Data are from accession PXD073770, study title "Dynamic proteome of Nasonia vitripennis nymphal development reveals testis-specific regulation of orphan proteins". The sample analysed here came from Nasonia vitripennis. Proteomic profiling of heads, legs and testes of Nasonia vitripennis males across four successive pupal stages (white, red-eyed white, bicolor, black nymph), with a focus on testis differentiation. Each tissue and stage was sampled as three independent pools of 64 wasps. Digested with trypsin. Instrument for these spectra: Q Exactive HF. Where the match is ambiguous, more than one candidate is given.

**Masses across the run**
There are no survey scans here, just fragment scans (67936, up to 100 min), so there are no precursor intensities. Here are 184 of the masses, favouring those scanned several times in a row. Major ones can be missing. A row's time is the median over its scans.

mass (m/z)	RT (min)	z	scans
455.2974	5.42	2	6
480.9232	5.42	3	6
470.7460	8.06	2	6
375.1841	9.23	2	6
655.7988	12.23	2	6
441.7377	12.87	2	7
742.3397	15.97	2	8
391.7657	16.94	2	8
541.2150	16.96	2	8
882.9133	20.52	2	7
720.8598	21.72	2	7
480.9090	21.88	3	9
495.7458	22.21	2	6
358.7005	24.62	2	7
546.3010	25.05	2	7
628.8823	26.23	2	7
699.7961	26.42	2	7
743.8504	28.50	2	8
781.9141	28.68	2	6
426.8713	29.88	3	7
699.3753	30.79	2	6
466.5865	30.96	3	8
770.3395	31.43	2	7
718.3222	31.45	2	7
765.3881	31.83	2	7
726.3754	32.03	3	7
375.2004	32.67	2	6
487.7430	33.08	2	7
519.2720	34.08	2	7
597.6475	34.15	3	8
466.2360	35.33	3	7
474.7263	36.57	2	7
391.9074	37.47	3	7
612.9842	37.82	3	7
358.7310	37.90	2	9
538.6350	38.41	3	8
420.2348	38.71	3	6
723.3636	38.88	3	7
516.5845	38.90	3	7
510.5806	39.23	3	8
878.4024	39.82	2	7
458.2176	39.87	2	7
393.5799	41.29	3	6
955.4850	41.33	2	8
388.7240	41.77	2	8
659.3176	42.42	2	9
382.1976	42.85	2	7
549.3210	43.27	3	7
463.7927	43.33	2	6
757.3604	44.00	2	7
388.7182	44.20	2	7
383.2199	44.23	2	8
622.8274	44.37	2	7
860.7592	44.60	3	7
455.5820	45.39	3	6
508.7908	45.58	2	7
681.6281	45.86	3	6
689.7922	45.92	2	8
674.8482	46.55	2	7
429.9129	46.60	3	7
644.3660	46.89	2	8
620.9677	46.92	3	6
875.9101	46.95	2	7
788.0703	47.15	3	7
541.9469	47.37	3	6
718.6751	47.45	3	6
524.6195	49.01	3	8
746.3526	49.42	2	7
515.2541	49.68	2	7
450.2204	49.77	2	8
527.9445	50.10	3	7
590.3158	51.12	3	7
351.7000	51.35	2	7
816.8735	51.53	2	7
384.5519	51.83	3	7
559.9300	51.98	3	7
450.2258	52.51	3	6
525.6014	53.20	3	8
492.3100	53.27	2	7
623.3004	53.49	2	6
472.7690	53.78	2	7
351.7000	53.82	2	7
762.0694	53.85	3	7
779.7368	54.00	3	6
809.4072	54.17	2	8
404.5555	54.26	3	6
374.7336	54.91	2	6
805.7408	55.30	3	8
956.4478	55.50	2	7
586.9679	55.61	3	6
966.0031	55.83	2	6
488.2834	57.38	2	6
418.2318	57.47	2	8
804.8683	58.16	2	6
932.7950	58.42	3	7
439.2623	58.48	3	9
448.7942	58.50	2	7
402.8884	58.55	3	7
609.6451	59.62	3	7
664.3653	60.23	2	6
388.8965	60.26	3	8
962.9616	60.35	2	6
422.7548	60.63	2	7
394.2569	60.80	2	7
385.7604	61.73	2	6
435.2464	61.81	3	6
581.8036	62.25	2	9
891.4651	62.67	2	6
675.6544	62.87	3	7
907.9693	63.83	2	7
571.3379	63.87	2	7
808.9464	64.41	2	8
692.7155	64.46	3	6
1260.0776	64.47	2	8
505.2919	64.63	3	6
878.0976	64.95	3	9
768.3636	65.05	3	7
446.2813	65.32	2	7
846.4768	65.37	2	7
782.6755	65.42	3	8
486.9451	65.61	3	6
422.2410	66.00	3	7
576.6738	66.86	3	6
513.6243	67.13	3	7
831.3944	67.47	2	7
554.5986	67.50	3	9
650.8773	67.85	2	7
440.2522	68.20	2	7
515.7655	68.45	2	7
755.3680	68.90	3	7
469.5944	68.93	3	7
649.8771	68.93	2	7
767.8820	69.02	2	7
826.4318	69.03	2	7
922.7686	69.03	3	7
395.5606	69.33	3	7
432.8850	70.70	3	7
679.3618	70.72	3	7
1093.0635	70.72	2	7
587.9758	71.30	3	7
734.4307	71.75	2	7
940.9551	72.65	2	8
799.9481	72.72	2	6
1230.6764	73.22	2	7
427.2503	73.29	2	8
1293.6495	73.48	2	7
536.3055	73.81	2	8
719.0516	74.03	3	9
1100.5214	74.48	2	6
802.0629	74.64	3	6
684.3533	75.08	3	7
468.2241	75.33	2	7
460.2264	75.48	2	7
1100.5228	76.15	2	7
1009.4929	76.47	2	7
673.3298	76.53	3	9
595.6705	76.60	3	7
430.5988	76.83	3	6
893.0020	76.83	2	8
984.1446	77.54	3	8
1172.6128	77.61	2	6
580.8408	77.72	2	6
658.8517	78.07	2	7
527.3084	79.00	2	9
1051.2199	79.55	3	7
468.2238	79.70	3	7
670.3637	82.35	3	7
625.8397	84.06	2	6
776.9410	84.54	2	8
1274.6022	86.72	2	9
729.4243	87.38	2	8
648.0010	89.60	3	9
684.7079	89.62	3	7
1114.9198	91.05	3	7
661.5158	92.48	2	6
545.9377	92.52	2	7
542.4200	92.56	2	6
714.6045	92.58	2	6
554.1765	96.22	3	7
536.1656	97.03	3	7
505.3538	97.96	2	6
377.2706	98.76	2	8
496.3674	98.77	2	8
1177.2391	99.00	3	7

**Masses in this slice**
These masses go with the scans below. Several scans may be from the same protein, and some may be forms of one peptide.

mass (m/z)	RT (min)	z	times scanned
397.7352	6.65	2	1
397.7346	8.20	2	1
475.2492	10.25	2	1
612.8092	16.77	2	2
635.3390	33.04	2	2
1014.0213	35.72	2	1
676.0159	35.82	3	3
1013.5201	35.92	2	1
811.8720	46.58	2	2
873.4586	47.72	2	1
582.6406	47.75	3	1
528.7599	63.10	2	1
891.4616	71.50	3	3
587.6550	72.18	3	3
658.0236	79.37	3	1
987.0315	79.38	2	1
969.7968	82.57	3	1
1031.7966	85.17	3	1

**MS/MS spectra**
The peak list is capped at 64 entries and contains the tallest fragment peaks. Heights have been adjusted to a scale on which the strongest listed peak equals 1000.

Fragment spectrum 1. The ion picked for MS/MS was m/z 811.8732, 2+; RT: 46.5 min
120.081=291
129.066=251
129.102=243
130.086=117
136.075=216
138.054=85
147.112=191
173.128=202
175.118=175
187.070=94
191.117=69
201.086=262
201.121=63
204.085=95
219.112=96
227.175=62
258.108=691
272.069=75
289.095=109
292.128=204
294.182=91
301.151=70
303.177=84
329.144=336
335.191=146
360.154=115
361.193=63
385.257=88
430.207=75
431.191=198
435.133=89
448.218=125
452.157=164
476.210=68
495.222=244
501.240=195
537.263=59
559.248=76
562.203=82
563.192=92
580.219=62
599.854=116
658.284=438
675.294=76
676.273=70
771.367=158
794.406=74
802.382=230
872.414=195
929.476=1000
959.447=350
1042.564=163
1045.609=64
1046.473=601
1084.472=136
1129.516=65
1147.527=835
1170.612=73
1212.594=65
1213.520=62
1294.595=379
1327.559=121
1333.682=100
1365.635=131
Ions assigned: 147.112: y1 +K | 335.191: y3 +ST | 495.222: y4 +C(+57.02) | 658.284: y5 +Y | 771.367: y6 +I | 872.414: y7 +T | 959.447: y8 +S | 1046.473: y9 +S | 1147.527: y10 +T | 1294.595: y11 +F | 1365.635: y12 +A | 129.066: b2 +AG | 258.108: b3 +E | 329.144: b4 +A | 476.210: b5 +F | 129.102: y1-H2O | 130.086: y1-NH3 | 1129.516: y10-H2O | 559.248: b6-H2O | 301.151: a4 | 448.218: a5 | 187.070: int(GE) | 191.117: int(AF-CO) | 201.086: int(EA) | 219.112: int(AF) | 120.081: imm F | 136.075: imm Y
Proposed peptide: AGEAFTSSTIYC(+57.02)STK
Estimated confidence: 99%

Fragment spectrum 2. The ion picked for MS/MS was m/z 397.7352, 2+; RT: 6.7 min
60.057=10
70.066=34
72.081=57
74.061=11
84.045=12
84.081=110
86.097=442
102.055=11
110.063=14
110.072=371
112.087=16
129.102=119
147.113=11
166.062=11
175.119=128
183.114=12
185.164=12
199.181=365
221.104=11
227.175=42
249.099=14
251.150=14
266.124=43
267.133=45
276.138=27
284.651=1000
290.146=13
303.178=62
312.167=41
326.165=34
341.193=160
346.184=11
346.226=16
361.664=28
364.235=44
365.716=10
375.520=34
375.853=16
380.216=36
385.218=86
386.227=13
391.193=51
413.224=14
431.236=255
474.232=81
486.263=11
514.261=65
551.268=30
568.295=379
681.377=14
Ions assigned: 175.119: y1 +R | 303.178: y3 +GA | 431.236: y4 +Q | 568.295: y5 +H | 284.651: y5++ | 681.377: y6 +L | 341.193: y6++ | 227.175: b2 +IL | 364.235: b3 +H | 413.224: y4-H2O | 551.268: y5-NH3 | 276.138: y5-NH3++ | 346.226: b3-H2O | 199.181: a2 | 251.150: int(LH) | 266.124: int(HQ) | 84.045: imm Q-NH3 | 86.097: imm L/I | 110.072: imm H | 112.087: imm R-NH3
Proposed peptide: ILHQGAR
Estimated confidence: 60%
Alternatives: none of these 40%

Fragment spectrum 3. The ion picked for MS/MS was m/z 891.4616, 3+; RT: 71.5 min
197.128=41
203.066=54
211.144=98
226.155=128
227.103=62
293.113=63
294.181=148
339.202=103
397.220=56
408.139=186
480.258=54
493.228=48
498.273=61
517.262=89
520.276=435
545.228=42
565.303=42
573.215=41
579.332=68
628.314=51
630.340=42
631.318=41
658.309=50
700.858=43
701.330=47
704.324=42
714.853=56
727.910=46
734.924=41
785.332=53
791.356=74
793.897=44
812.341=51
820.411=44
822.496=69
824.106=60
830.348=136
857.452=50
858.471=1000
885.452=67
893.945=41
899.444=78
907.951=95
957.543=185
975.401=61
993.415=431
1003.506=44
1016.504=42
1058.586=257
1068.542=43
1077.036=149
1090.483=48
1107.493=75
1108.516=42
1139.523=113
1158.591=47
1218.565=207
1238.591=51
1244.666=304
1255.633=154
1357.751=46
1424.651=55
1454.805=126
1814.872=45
Ions assigned: 294.181: y2 +FK | 520.276: y4 +PE | 858.471: y7 +PLQ | 957.543: y8 +V | 1058.586: y9 +T | 1244.666: y10 +W | 1357.751: y11 +I | 1454.805: y12 +P | 727.910: y12++ | 824.106: y21+++ | 203.066: b2 +SD | 573.215: b6 | 830.348: b8 +KE | 993.415: b9 +Y | 1218.565: b11 +PK | 658.309: b12++ +P | 714.853: b13++ +I | 907.951: b16++ +WTV | 812.341: b8-H2O | 975.401: b9-H2O | 899.444: b16-NH3++ | 1068.542: b19-NH3++ | 885.452: parent-H2O+++ | 197.128: int(VP) | 211.144: int(PI) | 226.155: int(PK) | 227.103: int(PE) | 293.113: int(EY) | 339.202: int(PLQ) | 498.273: int(PIWT)
Proposed peptide: SDSGPEKEYPKPIWTVPLQPEFK
Estimated confidence: 99%

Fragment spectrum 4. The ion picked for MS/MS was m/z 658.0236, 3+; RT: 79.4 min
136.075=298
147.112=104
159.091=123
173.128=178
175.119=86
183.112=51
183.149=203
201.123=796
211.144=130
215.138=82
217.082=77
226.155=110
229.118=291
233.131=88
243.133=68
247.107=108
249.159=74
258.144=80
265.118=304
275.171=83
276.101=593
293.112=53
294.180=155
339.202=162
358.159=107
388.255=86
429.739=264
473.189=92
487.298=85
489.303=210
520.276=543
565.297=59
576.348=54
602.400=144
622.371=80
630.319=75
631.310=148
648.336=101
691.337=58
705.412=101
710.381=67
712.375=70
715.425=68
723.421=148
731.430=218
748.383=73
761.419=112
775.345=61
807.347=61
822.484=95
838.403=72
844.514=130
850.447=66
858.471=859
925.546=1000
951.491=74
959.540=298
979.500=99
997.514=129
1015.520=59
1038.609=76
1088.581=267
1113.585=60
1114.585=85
Against scan 3, this peptide measures about 700.31 Da lighter. Shared peaks include scan 3's y2, y4 and y7.
Ions assigned: 147.112: y1 +K | 294.180: y2 +F | 520.276: y4 +PE | 648.336: y5 +Q | 761.419: y6 +L | 858.471: y7 +P | 429.739: y7++ | 293.112: b2 +EY | 1015.520: b8 | 1114.585: b9 +V | 630.319: y5-H2O | 631.310: y5-NH3 | 710.381: b6-H2O | 997.514: b8-H2O | 265.118: a2 | 339.202: int(PLQ) | 565.297: int(PLQPE) | 622.371: int(PKPIW) | 723.421: int(PKPIWT) | 136.075: imm Y | 159.091: imm W
Proposed peptide: EYPKPIWTVPLQPEFK
Estimated confidence: 99%
Likely interfering peptide: DLEDLELTIQK, charge 2, m/z 658.85; its peaks: 229.118: b2 | 275.171: y2 | 358.159: b3 | 388.255: y3 | 473.189: b4 | 489.303: y4 | 731.430: y6 | 844.514: y7 | 959.540: y8 | 1088.581: y9

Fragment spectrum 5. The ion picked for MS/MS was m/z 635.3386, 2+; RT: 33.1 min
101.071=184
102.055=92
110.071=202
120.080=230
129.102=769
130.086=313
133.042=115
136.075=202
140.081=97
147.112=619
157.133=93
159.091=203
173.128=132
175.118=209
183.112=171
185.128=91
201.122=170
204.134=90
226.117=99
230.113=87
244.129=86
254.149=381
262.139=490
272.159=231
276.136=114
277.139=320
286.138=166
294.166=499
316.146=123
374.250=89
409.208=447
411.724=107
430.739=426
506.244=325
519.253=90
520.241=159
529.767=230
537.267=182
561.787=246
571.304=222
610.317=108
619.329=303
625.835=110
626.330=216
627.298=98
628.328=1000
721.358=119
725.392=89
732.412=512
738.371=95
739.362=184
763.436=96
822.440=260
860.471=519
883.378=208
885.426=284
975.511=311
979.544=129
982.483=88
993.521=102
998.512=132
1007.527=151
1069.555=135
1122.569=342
Ions assigned: 147.112: y1 +K | 628.328: y6 | 885.426: y8 +EQ | 998.512: y9 +L | 1069.555: y10 +A | 201.122: b2 +IS | 272.159: b3 +A | 129.102: y1-H2O | 130.086: y1-NH3 | 610.317: y6-H2O | 738.371: y7-H2O | 739.362: y7-NH3 | 183.112: b2-H2O | 254.149: b3-H2O | 173.128: a2 | 626.330: parent-H2O++ | 101.071: imm Q | 102.055: imm E
Proposed peptide: ISALEQPPEGTK
Estimated confidence: 90%
Likely interfering peptide: HRPDLIQFDK, charge 2, m/z 634.84; its peaks: 262.139: y2 | 294.166: b2 | 409.208: y3 | 506.244: b4 | 537.267: y4 | 619.329: b5 | 732.412: b6 | 763.436: y6 | 860.471: b7 | 975.511: y8 | 1122.569: b9

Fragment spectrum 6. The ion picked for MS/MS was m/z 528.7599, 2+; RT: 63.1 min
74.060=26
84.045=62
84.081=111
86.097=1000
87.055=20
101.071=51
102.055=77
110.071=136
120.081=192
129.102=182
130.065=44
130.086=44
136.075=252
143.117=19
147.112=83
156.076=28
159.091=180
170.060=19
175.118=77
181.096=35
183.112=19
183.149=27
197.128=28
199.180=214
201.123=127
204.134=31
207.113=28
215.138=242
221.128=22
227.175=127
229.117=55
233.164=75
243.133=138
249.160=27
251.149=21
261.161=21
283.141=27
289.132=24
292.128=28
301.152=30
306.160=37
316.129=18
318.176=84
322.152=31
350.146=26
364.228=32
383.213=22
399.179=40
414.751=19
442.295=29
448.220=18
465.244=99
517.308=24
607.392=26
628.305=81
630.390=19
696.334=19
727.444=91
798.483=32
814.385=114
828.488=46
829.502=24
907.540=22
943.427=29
Ions assigned: 147.112: y1 +K | 204.134: y2 +G | 318.176: y3 +N | 465.244: y4 +F | 628.305: y5 +Y | 814.385: y6 +W | 943.427: y7 +E | 243.133: b2 +IE | 129.102: y1-H2O | 130.086: y1-NH3 | 301.152: y3-NH3 | 448.220: y4-NH3 | 399.179: y6-NH3++ | 215.138: a2 | 316.129: int(EW) | 322.152: int(WY-CO) | 350.146: int(WY) | 84.045: imm E-H2O | 84.081: imm K-NH3 | 86.097: imm L/I | 87.055: imm N | 102.055: imm E | 120.081: imm F | 136.075: imm Y | 159.091: imm W
Proposed peptide: IEWYFNGK
Estimated confidence: 99%

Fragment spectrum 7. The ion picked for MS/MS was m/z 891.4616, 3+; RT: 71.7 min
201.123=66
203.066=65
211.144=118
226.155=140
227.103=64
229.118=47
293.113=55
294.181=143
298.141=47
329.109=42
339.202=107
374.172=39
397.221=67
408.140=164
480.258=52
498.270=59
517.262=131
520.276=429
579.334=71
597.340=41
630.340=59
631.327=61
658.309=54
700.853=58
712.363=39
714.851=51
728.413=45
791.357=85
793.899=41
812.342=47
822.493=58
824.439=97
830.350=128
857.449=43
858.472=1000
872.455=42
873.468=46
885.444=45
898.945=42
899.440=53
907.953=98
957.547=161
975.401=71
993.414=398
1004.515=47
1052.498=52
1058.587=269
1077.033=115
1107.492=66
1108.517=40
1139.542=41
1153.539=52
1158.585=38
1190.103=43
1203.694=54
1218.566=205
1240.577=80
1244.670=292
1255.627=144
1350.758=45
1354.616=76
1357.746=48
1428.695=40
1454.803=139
Same precursor as scan 3 and at about the same time. Shared peaks include scan 3's y2, y4, y7, y8, y9, y10, y11 and y12.
Ions assigned: 294.181: y2 +FK | 520.276: y4 +PE | 858.472: y7 +PLQ | 957.547: y8 +V | 1058.587: y9 +T | 1244.670: y10 +W | 1357.746: y11 +I | 1454.803: y12 +P | 203.066: b2 +SD | 830.350: b8 | 993.414: b9 +Y | 1218.566: b11 +PK | 658.309: b12++ +P | 1428.695: b13 +I | 714.851: b13++ | 907.953: b16++ +WTV | 1077.033: b19++ +PLQ | 1190.103: b21++ +PE | 329.109: b4-H2O | 812.342: b8-H2O | 975.401: b9-H2O | 898.945: b16-H2O++ | 899.440: b16-NH3++ | 1004.515: b18-NH3++ | 885.444: parent-H2O+++ | 201.123: int(TV) | 211.144: int(PI) | 226.155: int(PK) | 227.103: int(PE) | 293.113: int(EY) | 339.202: int(PLQ) | 374.172: int(PEF) | 397.221: int(PIW) | 498.270: int(PIWT) | 597.340: int(PIWTV) | 712.363: int(PLQPEF)
Proposed peptide: SDSGPEKEYPKPIWTVPLQPEFK
Estimated confidence: 99%

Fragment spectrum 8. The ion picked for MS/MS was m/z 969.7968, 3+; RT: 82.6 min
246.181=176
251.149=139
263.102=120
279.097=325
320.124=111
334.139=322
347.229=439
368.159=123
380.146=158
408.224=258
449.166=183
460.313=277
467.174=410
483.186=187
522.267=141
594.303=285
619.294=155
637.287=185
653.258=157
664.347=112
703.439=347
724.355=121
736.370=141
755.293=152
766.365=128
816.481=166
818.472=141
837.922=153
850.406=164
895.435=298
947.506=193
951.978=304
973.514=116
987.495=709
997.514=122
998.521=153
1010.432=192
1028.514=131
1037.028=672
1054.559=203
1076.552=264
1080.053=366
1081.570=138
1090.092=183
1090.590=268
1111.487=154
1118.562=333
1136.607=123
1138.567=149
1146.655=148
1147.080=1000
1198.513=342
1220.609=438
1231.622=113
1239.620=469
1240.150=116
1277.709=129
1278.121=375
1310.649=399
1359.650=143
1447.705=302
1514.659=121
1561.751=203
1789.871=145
Ions assigned: 246.181: y2 +VK | 347.229: y3 +T | 460.313: y4 +I | 703.439: y7 +SGV | 818.472: y8 +D | 947.506: y9 +E | 1076.552: y10 +E | 1239.620: y11 +Y | 1310.649: y12 +A | 1447.705: y13 +H | 724.355: y13++ | 1561.751: y14 +N | 837.922: y15++ +L | 1789.871: y16 +D | 895.435: y16++ | 951.978: y17++ +L | 987.495: y18++ +A | 1037.028: y19++ +V | 1118.562: y20++ +Y | 1147.080: y21++ +G | 1220.609: y22++ +F | 1278.121: y23++ +D | 1359.650: y24++ +Y | 467.174: b4 | 1028.514: y19-NH3++ | 1138.567: y21-NH3++ | 334.139: b3-H2O | 449.166: b4-H2O | 653.258: b6-H2O | 263.102: int(DF) | 279.097: int(YD) | 320.124: int(DFG) | 368.159: int(FGY) | 380.146: int(TYD) | 483.186: int(YDFG)
Proposed peptide: STYDFGYVALDLNHAYEEDSGVITVK with an M+1 precursor
Estimated confidence: 99%

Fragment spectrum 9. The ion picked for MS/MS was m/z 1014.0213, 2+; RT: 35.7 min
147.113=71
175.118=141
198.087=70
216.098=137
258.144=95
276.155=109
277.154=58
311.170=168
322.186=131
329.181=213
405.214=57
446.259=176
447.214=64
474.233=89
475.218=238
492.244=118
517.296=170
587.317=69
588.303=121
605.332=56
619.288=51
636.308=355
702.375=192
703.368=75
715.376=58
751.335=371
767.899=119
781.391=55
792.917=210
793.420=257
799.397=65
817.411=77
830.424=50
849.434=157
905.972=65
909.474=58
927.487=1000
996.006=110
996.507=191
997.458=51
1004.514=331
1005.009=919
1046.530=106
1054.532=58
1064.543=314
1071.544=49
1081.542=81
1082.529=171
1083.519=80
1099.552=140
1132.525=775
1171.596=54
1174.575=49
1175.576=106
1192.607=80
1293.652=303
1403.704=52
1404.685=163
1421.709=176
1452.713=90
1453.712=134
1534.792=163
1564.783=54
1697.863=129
Ions assigned: 147.113: y1 +K | 276.155: y2 +E | 446.259: y4 +GL | 517.296: y5 +A | 702.375: y7 +GQ | 927.487: y9 +PQ | 1064.543: y10 +H | 1192.607: y11 +Q | 1293.652: y12 +T | 1421.709: y13 +Q | 1534.792: y14 +L | 767.899: y14++ | 1697.863: y15 +Y | 849.434: y15++ | 905.972: y16++ +I | 216.098: b2 +QS | 329.181: b3 +I | 492.244: b4 +Y | 605.332: b5 +L | 1099.552: b9 | 258.144: y2-H2O | 909.474: y9-H2O | 1046.530: y10-H2O | 1175.576: y11-NH3 | 1403.704: y13-H2O | 1404.685: y13-NH3 | 198.087: b2-H2O | 311.170: b3-H2O | 474.233: b4-H2O | 475.218: b4-NH3 | 587.317: b5-H2O | 588.303: b5-NH3 | 715.376: b6-H2O | 817.411: b7-NH3 | 1081.542: b9-H2O | 1082.529: b9-NH3 | 1004.514: parent-H2O++ | 1005.009: parent-NH3++ | 277.154: int(IY) | 405.214: int(YLQ)
Proposed peptide: QSIYLQTQHPQGQAGLEK with an M+1 precursor
Estimated confidence: 99%

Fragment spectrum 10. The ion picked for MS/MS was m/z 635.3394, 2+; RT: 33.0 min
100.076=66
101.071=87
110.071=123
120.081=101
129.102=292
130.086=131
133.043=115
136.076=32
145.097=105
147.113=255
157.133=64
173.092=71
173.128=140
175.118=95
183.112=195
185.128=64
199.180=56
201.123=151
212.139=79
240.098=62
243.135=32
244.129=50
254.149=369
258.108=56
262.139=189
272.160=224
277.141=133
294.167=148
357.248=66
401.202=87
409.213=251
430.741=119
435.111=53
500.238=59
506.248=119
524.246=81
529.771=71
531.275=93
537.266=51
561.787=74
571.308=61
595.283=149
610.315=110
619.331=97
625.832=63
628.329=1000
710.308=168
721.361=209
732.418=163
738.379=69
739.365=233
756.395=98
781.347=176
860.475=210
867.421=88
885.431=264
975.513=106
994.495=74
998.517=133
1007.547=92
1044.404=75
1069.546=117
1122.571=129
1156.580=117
Same precursor as scan 5 and at about the same time. Shared peaks include that scan's b2, b3, y1, y6, y8, y9 and y10.
Ions assigned: 147.113: y1 +K | 531.275: y5 | 628.329: y6 +P | 756.395: y7 +Q | 885.431: y8 +E | 998.517: y9 +L | 1069.546: y10 +A | 1156.580: y11 +S | 201.123: b2 +IS | 272.160: b3 +A | 129.102: y1-H2O | 130.086: y1-NH3 | 610.315: y6-H2O | 738.379: y7-H2O | 739.365: y7-NH3 | 867.421: y8-H2O | 183.112: b2-H2O | 254.149: b3-H2O | 173.128: a2 | 157.133: int(AL-CO) | 185.128: int(AL) | 240.098: int(EQ-H2O) | 243.135: int(LE) | 258.108: int(EQ) | 401.202: int(SALE) | 101.071: imm Q
Proposed peptide: ISALEQPPEGTK
Estimated confidence: 99%
Likely interfering peptide: ATC(+57.02)GYHSSC(+57.02)VADADSFR, charge 3, m/z 635.26; its peaks: 173.092: b2 | 175.118: y1 | 524.246: y4 | 595.283: y5 | 710.308: y6 | 781.347: y7

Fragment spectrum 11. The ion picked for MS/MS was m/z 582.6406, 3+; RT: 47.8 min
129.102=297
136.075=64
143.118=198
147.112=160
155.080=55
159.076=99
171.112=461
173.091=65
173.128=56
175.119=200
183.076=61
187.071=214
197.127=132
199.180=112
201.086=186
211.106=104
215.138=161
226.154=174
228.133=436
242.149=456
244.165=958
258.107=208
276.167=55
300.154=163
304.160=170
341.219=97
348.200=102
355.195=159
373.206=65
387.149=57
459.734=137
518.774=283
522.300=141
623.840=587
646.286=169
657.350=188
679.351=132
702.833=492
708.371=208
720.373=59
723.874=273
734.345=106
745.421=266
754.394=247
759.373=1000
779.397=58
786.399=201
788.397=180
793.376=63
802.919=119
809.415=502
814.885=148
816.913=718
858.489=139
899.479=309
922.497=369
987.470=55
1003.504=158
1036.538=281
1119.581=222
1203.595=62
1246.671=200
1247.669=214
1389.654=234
Ions assigned: 147.112: y1 +K | 244.165: y2 +P | 373.206: y3 +E | 657.350: y6 +GQV | 786.399: y7 +E | 899.479: y8 +L | 1036.538: y9 +H | 518.774: y9++ | 1246.671: y11 +PL | 623.840: y11++ | 723.874: y13++ +AE | 788.397: y14++ +E | 816.913: y15++ +G | 171.112: b2 +LG | 300.154: b3 +E | 129.102: y1-H2O | 226.154: y2-H2O | 355.195: y3-H2O | 679.351: y12-H2O++ | 779.397: y14-H2O++ | 143.118: a2 | 159.076: int(GE-CO) | 173.091: int(EA-CO) | 183.076: int(EA-H2O) | 187.071: int(GE) | 201.086: int(EA) | 228.133: int(QV) | 258.107: int(GEA) | 348.200: int(PLH) | 387.149: int(GEAE) | 1247.669: y11 isotope
Proposed peptide: LGEAEPLHLEGQVEPK
Estimated confidence: 99%

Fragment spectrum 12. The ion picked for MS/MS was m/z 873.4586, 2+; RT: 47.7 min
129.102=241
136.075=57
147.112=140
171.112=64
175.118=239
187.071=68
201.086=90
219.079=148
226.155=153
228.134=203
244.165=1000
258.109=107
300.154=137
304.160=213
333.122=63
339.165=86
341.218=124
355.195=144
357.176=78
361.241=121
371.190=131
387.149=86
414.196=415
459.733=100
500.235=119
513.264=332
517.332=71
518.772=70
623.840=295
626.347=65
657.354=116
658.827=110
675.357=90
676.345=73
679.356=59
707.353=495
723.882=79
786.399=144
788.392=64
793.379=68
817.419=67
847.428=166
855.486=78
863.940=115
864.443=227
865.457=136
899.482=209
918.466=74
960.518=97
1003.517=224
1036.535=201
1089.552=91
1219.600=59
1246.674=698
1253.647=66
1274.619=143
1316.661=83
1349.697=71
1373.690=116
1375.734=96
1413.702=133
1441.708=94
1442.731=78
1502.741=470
Same neutral mass as scan 11, in a different charge state and at about the same time. The peaks in common include that scan's y7, y8, y9, y9++, y11, y11++, y13++ and y14++.
Ions assigned: 147.112: y1 +K | 244.165: y2 +P | 657.354: y6 | 786.399: y7 +E | 899.482: y8 +L | 1036.535: y9 +H | 518.772: y9++ | 1246.674: y11 +PL | 623.840: y11++ | 723.882: y13++ +AE | 788.392: y14++ +E | 171.112: b2 +LG | 300.154: b3 +E | 371.190: b4 +A | 500.235: b5 +E | 847.428: b8 +PLH | 960.518: b9 +L | 1089.552: b10 +E | 1274.619: b12 +GQ | 1373.690: b13 +V | 1502.741: b14 +E | 129.102: y1-H2O | 226.155: y2-H2O | 355.195: y3-H2O | 679.356: y12-H2O++ | 864.443: parent-H2O++ | 187.071: int(GE) | 201.086: int(EA) | 228.134: int(QV) | 258.109: int(GEA) | 339.165: int(QVE-H2O) | 357.176: int(QVE) | 387.149: int(GEAE) | 414.196: int(EGQV)
Proposed peptide: LGEAEPLHLEGQVEPK
Estimated confidence: 99%

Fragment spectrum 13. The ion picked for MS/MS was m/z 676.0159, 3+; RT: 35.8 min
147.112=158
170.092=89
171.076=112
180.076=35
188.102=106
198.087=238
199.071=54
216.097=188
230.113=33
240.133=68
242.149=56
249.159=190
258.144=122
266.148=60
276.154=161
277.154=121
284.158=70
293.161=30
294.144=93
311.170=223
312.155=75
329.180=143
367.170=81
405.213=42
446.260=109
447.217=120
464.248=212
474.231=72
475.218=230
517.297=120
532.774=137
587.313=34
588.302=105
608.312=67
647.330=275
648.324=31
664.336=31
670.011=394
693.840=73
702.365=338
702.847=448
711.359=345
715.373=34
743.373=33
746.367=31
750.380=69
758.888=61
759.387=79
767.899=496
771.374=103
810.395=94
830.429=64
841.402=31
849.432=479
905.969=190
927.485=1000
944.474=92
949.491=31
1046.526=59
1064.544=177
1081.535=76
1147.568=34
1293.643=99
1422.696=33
Ions assigned: 147.112: y1 +K | 276.154: y2 +E | 446.260: y4 +GL | 517.297: y5 +A | 702.365: y7 +GQ | 830.429: y8 +Q | 927.485: y9 +P | 464.248: y9++ | 1064.544: y10 +H | 532.774: y10++ | 1293.643: y12 +TQ | 647.330: y12++ | 711.359: y13++ +Q | 767.899: y14++ +L | 849.432: y15++ +Y | 905.969: y16++ +I | 949.491: y17++ +S | 216.097: b2 +QS | 329.180: b3 +I | 258.144: y2-H2O | 1046.526: y10-H2O | 702.847: y13-NH3++ | 758.888: y14-H2O++ | 759.387: y14-NH3++ | 198.087: b2-H2O | 199.071: b2-NH3 | 311.170: b3-H2O | 312.155: b3-NH3 | 474.231: b4-H2O | 475.218: b4-NH3 | 587.313: b5-H2O | 588.302: b5-NH3 | 715.373: b6-H2O | 944.474: b8-H2O | 1081.535: b9-H2O | 746.367: b13-H2O++ | 810.395: b15-H2O++ | 188.102: a2 | 670.011: parent-H2O+++ | 230.113: int(QT) | 242.149: int(LQ) | 249.159: int(IY-CO) | 277.154: int(IY) | 367.170: int(TQH) | 405.213: int(YLQ)
Proposed peptide: QSIYLQTQHPQGQAGLEK
Estimated confidence: 99%

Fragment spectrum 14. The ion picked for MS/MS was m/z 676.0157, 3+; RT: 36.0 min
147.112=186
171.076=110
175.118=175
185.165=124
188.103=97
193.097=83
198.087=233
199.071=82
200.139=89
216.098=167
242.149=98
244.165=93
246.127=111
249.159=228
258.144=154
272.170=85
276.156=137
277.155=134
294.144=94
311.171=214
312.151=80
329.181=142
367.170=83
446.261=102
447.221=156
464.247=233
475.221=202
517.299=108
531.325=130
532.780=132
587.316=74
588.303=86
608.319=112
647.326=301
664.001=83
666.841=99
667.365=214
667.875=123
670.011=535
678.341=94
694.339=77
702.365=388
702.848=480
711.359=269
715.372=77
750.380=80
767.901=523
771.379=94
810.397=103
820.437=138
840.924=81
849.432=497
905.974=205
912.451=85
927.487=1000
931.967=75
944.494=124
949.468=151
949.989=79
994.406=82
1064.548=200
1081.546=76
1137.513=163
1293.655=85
The same precursor as scan 13 and at about the same time. The peaks in common include that scan's y10, y10++, y12, y12++, y13++, y14++, y15++ and y16++.
Ions assigned: 147.112: y1 +K | 276.156: y2 +E | 446.261: y4 +GL | 517.299: y5 +A | 927.487: y9 | 464.247: y9++ | 1064.548: y10 +H | 532.780: y10++ | 1293.655: y12 +TQ | 647.326: y12++ | 711.359: y13++ +Q | 767.901: y14++ +L | 849.432: y15++ +Y | 905.974: y16++ +I | 216.098: b2 +QS | 329.181: b3 +I | 258.144: y2-H2O | 702.848: y13-NH3++ | 840.924: y15-NH3++ | 198.087: b2-H2O | 199.071: b2-NH3 | 311.171: b3-H2O | 312.151: b3-NH3 | 475.221: b4-NH3 | 587.316: b5-H2O | 588.303: b5-NH3 | 715.372: b6-H2O | 1081.546: b9-H2O | 810.397: b15-H2O++ | 188.103: a2 | 670.011: parent-H2O+++ | 242.149: int(LQ) | 249.159: int(IY-CO) | 277.155: int(IY) | 367.170: int(TQH)
Proposed peptide: QSIYLQTQHPQGQAGLEK
Estimated confidence: 99%

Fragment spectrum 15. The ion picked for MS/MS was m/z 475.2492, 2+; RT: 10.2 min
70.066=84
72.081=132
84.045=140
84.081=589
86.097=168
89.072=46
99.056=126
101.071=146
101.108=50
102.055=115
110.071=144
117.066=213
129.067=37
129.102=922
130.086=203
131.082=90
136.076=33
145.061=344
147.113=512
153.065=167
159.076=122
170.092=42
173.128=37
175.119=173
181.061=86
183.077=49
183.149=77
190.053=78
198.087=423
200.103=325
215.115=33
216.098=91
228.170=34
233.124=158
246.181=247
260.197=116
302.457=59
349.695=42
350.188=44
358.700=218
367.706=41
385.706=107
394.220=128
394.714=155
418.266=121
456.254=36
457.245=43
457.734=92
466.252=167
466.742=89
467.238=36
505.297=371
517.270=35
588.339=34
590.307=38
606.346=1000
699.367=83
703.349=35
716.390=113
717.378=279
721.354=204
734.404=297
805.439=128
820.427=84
Ions assigned: 147.113: y1 +K | 260.197: y2 +L | 418.266: y4 +GT | 505.297: y5 +S | 606.346: y6 +T | 734.404: y7 +Q | 367.706: y7++ | 805.439: y8 +A | 145.061: b2 +GS | 216.098: b3 +A | 129.102: y1-H2O | 130.086: y1-NH3 | 588.339: y6-H2O | 716.390: y7-H2O | 717.378: y7-NH3 | 358.700: y7-H2O++ | 394.220: y8-H2O++ | 394.714: y8-NH3++ | 198.087: b3-H2O | 117.066: a2 | 466.742: parent-NH3++ | 131.082: int(SA-CO) | 159.076: int(SA) | 200.103: int(AQ) | 84.045: imm Q-NH3 | 84.081: imm K-NH3 | 86.097: imm L/I | 101.071: imm Q | 101.108: imm K
Proposed peptide: GSAQTSGTLK
Estimated confidence: 99%

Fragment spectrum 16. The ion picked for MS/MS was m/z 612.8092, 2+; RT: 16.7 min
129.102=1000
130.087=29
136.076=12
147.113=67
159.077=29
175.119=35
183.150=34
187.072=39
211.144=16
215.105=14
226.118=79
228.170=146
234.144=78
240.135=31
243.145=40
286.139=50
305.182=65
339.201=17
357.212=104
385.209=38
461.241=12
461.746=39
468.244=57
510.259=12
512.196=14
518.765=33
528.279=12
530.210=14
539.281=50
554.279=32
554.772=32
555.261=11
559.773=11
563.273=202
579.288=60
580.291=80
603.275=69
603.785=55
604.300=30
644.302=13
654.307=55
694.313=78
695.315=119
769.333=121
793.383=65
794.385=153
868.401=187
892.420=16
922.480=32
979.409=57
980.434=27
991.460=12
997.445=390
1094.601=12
Ions assigned: 147.113: y1 +K | 234.144: y2 +S | 305.182: y3 +A | 468.244: y4 +Y | 539.281: y5 +A | 654.307: y6 +D | 769.333: y7 +D | 868.401: y8 +V | 997.445: y9 +E | 563.273: y10++ +K | 228.170: b2 +VK | 357.212: b3 +E | 129.102: y1-H2O | 130.087: y1-NH3 | 211.144: b2-NH3 | 339.201: b3-H2O | 554.279: b5-NH3 | 604.300: parent-NH3++ | 159.077: int(AS) | 136.076: imm Y
Proposed peptide: VKEVDDAYASK
Estimated confidence: 99%
Likely interfering peptide: DANKVDSGPYR, charge 2, m/z 611.30; its peaks: 175.119: y1 | 187.072: b2 | 528.279: b5 | 579.288: y5 | 694.313: y6 | 793.383: y7

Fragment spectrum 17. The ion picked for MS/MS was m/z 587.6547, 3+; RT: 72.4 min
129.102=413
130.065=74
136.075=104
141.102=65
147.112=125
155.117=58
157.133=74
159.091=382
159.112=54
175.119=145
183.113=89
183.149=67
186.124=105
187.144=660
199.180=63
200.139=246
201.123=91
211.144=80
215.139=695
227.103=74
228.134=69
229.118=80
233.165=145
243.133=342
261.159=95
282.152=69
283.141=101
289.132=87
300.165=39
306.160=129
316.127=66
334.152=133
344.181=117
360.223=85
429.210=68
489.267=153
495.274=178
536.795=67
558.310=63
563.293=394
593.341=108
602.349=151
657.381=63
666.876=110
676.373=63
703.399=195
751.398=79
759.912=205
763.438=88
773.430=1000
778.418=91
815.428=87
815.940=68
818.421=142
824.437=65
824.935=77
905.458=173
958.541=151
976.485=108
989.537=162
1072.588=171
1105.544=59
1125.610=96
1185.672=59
Ions assigned: 175.119: y1 +R | 563.293: y5 | 282.152: y5++ | 676.373: y6 +L | 773.430: y7 +P | 958.541: y9 +GK | 1072.588: y10 +N | 536.795: y10++ | 1185.672: y11 +L | 593.341: y11++ | 666.876: y12++ +F | 759.912: y13++ +W | 824.437: y14++ +E | 243.133: b2 +IE | 429.210: b3 +W | 751.398: y13-NH3++ | 815.428: y14-H2O++ | 215.139: a2 | 183.149: int(PL-CO) | 186.124: int(GK) | 200.139: int(LN-CO) | 211.144: int(PL) | 228.134: int(LN) | 233.165: int(FL-CO) | 261.159: int(FL) | 300.165: int(NGK) | 306.160: int(WF-CO) | 316.127: int(EW) | 334.152: int(WF) | 136.075: imm Y | 159.091: imm W | 824.935: y14++ isotope
Proposed peptide: IEWFLNGKPLPYGAR
Estimated confidence: 99%
Likely interfering peptide: TITLEVEASDTIENVK, charge 3, m/z 587.97; its peaks: 147.112: y1 | 360.223: y3 | 489.267: y4 | 558.310: b5 | 602.349: y5 | 657.381: b6 | 703.399: y6 | 818.421: y7 | 905.458: y8

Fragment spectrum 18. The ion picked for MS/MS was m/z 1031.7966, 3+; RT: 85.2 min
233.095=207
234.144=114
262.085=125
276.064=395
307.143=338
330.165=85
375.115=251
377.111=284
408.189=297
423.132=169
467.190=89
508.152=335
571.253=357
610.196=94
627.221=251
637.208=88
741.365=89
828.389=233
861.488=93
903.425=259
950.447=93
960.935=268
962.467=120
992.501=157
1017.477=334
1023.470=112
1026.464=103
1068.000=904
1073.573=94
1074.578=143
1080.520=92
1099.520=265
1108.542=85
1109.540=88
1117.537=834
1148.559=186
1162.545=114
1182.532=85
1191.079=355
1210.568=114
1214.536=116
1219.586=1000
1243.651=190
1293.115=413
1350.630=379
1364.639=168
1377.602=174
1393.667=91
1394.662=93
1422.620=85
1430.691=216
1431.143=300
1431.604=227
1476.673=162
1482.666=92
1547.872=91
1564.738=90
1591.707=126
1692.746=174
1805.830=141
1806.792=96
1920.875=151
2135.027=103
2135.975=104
Ions assigned: 307.143: y2 +C(+57.02)K | 408.189: y3 +T | 571.253: y4 +Y | 741.365: y6 +GI | 828.389: y7 +S | 1099.520: y9 +RD | 1214.536: y10 +D | 1377.602: y11 +Y | 1476.673: y12 +V | 1591.707: y13 +D | 1692.746: y14 +T | 1805.830: y15 +L | 903.425: y15++ | 1920.875: y16 +D | 960.935: y16++ | 1017.477: y17++ +L | 2135.027: y18 +T | 1068.000: y18++ | 1117.537: y19++ +V | 1191.079: y20++ +F | 1219.586: y21++ +G | 1293.115: y22++ +F | 1350.630: y23++ +D | 233.095: b2 +MT | 508.152: b4 +C(+57.02)D | 1108.542: y19-H2O++ | 1210.568: y21-H2O++ | 375.115: b3-H2O | 637.208: b5-H2O | 262.085: int(TC(+57.02)) | 276.064: int(C(+57.02)D) | 330.165: int(TLD) | 377.111: int(TC(+57.02)D) | 423.132: int(C(+57.02)DF) | 467.190: int(DFGF)
Proposed peptide: MTC(+57.02)DFGFVTLDLTDVYDRDSGIYTC(+57.02)K with an M+1 precursor
Estimated confidence: 99%

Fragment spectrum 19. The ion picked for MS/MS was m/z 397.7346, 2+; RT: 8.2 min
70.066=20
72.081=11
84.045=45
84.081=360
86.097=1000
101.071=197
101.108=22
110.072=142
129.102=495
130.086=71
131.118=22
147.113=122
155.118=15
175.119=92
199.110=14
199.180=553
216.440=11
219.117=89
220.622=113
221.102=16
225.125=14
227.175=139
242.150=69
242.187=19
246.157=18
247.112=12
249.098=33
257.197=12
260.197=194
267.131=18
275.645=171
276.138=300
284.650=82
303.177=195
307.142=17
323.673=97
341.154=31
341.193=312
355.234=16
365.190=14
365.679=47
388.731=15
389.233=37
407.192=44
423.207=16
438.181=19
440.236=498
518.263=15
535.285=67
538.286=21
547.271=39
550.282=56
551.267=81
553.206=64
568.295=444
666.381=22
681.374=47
Ions assigned: 175.119: y1 +R | 246.157: y2 +A | 303.177: y3 +G | 440.236: y4 +H | 220.622: y4++ | 568.295: y5 +Q | 284.650: y5++ | 681.374: y6 +L | 341.193: y6++ | 227.175: b2 +IL | 355.234: b3 +Q | 423.207: y4-NH3 | 551.267: y5-NH3 | 276.138: y5-NH3++ | 199.180: a2 | 388.731: parent-H2O++ | 242.150: int(LQ) | 84.045: imm Q-NH3 | 86.097: imm L/I | 101.071: imm Q | 110.072: imm H
Proposed peptide: ILQHGAR
Estimated confidence: 99%

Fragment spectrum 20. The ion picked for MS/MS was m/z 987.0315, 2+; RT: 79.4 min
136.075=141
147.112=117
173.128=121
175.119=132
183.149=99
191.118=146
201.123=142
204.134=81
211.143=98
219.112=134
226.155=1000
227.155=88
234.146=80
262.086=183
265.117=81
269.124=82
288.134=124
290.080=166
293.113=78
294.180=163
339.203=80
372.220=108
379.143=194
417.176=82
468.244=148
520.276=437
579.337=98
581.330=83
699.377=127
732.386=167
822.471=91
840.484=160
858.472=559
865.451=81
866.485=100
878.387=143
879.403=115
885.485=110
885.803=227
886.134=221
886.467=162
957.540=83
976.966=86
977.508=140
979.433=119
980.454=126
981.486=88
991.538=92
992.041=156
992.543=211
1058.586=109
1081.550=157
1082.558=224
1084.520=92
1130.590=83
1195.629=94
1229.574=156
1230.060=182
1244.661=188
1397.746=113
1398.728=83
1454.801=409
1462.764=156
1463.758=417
Ions assigned: 147.112: y1 +K | 294.180: y2 +F | 520.276: y4 +PE | 858.472: y7 +PLQ | 957.540: y8 +V | 1058.586: y9 +T | 1244.661: y10 +W | 1454.801: y12 +PI | 840.484: y14++ +PK | 293.113: b2 +EY | 265.117: a2 | 339.203: int(PLQ) | 468.244: int(LQPE) | 136.075: imm Y
Proposed peptide: EYPKPIWTVPLQPEFK with an M+1 precursor
Estimated confidence: 99%

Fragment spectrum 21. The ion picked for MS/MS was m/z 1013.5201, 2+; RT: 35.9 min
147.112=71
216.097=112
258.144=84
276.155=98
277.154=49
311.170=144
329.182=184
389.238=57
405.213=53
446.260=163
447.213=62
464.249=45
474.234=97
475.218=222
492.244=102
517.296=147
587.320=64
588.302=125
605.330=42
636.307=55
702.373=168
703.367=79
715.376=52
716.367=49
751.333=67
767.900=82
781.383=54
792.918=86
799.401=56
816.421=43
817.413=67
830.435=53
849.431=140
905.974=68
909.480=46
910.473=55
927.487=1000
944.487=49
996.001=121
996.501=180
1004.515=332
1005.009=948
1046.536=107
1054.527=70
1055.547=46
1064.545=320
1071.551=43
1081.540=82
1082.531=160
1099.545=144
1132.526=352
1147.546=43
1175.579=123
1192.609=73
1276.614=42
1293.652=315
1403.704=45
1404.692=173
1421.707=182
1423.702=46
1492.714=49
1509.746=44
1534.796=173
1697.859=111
Same neutral mass as scan 13, in a different charge state and at about the same time. Recurring here: scan 13's y8, y9, y9++, y10, y12, y14++, y15++ and y16++.
Ions assigned: 147.112: y1 +K | 276.155: y2 +E | 389.238: y3 +L | 446.260: y4 +G | 517.296: y5 +A | 702.373: y7 +GQ | 830.435: y8 +Q | 927.487: y9 +P | 464.249: y9++ | 1064.545: y10 +H | 1192.609: y11 +Q | 1293.652: y12 +T | 1421.707: y13 +Q | 1534.796: y14 +L | 767.900: y14++ | 1697.859: y15 +Y | 849.431: y15++ | 905.974: y16++ +I | 216.097: b2 +QS | 329.182: b3 +I | 492.244: b4 +Y | 605.330: b5 +L | 1099.545: b9 | 1509.746: b13 | 258.144: y2-H2O | 909.480: y9-H2O | 1046.536: y10-H2O | 1175.579: y11-NH3 | 1276.614: y12-NH3 | 1403.704: y13-H2O | 1404.692: y13-NH3 | 311.170: b3-H2O | 474.234: b4-H2O | 475.218: b4-NH3 | 587.320: b5-H2O | 588.302: b5-NH3 | 715.376: b6-H2O | 816.421: b7-H2O | 817.413: b7-NH3 | 944.487: b8-H2O | 1081.540: b9-H2O | 1082.531: b9-NH3 | 1492.714: b13-NH3 | 1071.551: a9 | 1004.515: parent-H2O++ | 1005.009: parent-NH3++ | 277.154: int(IY) | 405.213: int(YLQ)
Proposed peptide: QSIYLQTQHPQGQAGLEK
Estimated confidence: 99%

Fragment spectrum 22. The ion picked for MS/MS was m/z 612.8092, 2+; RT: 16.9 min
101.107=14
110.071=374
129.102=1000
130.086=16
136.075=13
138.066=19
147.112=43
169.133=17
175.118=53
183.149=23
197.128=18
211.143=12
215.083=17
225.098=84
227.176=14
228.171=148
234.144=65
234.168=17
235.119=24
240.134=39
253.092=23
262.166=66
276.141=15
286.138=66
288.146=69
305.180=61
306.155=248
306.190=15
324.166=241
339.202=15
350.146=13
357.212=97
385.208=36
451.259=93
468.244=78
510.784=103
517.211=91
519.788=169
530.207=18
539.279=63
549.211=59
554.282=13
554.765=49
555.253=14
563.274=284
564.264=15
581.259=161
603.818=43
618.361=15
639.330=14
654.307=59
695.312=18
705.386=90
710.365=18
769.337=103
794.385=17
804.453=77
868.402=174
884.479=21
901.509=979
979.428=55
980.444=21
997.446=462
The same precursor as scan 16 and at about the same time. Shared peaks include scan 16's y3, y4, y5, y6, y7, y8, y9 and y10++.
Ions assigned: 147.112: y1 +K | 234.144: y2 +S | 305.180: y3 +A | 468.244: y4 +Y | 539.279: y5 +A | 654.307: y6 +D | 769.337: y7 +D | 868.402: y8 +V | 997.446: y9 +E | 563.274: y10++ +K | 228.171: b2 +VK | 357.212: b3 +E | 129.102: y1-H2O | 130.086: y1-NH3 | 979.428: y9-H2O | 554.765: y10-NH3++ | 211.143: b2-NH3 | 339.202: b3-H2O | 554.282: b5-NH3 | 101.107: imm K | 136.075: imm Y
Proposed peptide: VKEVDDAYASK
Estimated confidence: 99%

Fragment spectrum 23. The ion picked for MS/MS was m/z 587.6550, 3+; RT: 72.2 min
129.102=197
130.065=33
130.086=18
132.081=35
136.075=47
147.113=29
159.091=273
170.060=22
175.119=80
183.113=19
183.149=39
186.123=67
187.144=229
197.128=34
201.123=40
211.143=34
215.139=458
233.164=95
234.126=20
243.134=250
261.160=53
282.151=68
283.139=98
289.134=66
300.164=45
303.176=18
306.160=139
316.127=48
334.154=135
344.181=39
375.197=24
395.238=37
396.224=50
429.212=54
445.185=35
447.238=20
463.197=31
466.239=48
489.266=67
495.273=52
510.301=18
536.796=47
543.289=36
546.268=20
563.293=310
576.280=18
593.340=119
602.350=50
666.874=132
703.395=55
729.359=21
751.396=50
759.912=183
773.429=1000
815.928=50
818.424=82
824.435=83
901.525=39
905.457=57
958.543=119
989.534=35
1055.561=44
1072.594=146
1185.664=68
Same precursor as scan 17 and at about the same time. Recurring here: scan 17's y9, y10, y10++, y11, y11++, y12++, y13++ and y14++.
Ions assigned: 175.119: y1 +R | 303.176: y3 +GA | 466.239: y4 +Y | 563.293: y5 +P | 282.151: y5++ | 773.429: y7 +PL | 901.525: y8 +K | 958.543: y9 +G | 1072.594: y10 +N | 536.796: y10++ | 1185.664: y11 +L | 593.340: y11++ | 666.874: y12++ +F | 759.912: y13++ +W | 824.435: y14++ +E | 243.134: b2 +IE | 429.212: b3 +W | 576.280: b4 +F | 543.289: b9++ | 546.268: y5-NH3 | 1055.561: y10-NH3 | 751.396: y13-NH3++ | 815.928: y14-NH3++ | 215.139: a2 | 183.149: int(PL-CO) | 186.123: int(GK) | 211.143: int(PL) | 233.164: int(FL-CO) | 261.160: int(FL) | 300.164: int(NGK) | 306.160: int(WF-CO) | 316.127: int(EW) | 334.154: int(WF) | 445.185: int(EWF-H2O) | 447.238: int(WFL) | 463.197: int(EWF) | 136.075: imm Y | 159.091: imm W
Proposed peptide: IEWFLNGKPLPYGAR
Estimated confidence: 99%
Likely interfering peptide: TITLEVEASDTIENVK, charge 3, m/z 587.97; its peaks: 147.113: y1 | 489.266: y4 | 602.350: y5 | 703.395: y6 | 818.424: y7 | 905.457: y8

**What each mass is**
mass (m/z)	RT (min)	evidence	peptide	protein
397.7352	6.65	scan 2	ILHQGAR (uncertain)	-
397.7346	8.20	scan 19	ILQHGAR	Titin (A0A7M7QQV0)
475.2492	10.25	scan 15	GSAQTSGTLK	Titin (A0A7M7QQV0)
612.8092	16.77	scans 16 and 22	VKEVDDAYASK	Titin (A0A7M7QQV0)
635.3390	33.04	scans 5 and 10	ISALEQPPEGTK	Titin (A0A7M7QQV0)
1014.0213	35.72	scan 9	QSIYLQTQHPQGQAGLEK with an M+1 precursor	Titin (A0A7M7QQV0)
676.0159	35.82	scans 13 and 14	QSIYLQTQHPQGQAGLEK	Titin (A0A7M7QQV0)
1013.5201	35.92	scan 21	QSIYLQTQHPQGQAGLEK	Titin (A0A7M7QQV0)
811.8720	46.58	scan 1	AGEAFTSSTIYC(+57.02)STK	Titin (A0A7M7QQV0)
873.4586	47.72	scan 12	LGEAEPLHLEGQVEPK	Titin (A0A7M7QQV0)
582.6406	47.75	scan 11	LGEAEPLHLEGQVEPK	Titin (A0A7M7QQV0)
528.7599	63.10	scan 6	IEWYFNGK	Titin (A0A7M7QQV0)
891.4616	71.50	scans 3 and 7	SDSGPEKEYPKPIWTVPLQPEFK	Titin (A0A7M7QQV0)
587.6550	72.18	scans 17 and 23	IEWFLNGKPLPYGAR	Titin (A0A7M7QQV0)
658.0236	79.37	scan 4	EYPKPIWTVPLQPEFK	Titin (A0A7M7QQV0)
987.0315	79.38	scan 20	EYPKPIWTVPLQPEFK with an M+1 precursor	Titin (A0A7M7QQV0)
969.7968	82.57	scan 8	STYDFGYVALDLNHAYEEDSGVITVK with an M+1 precursor	Titin (A0A7M7QQV0)
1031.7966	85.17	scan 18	MTC(+57.02)DFGFVTLDLTDVYDRDSGIYTC(+57.02)K with an M+1 precursor	Titin (A0A7M7QQV0)

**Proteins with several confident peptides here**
- Scans 1, 3, 4, 5, 6, 7, 8, 9, 10, 11, 12, 13, 14, 15, 16, 17, 18, 19, 20, 21, 22 and 23: 13 peptides of Titin (A0A7M7QQV0). These scans cover residues 2725-2736, 2779-2793, 2796-2821, 2827-2836, 2841-2869, 2873-2911, 2918-2932, 2935-2960 and 2965-2979 of its 20151 residues.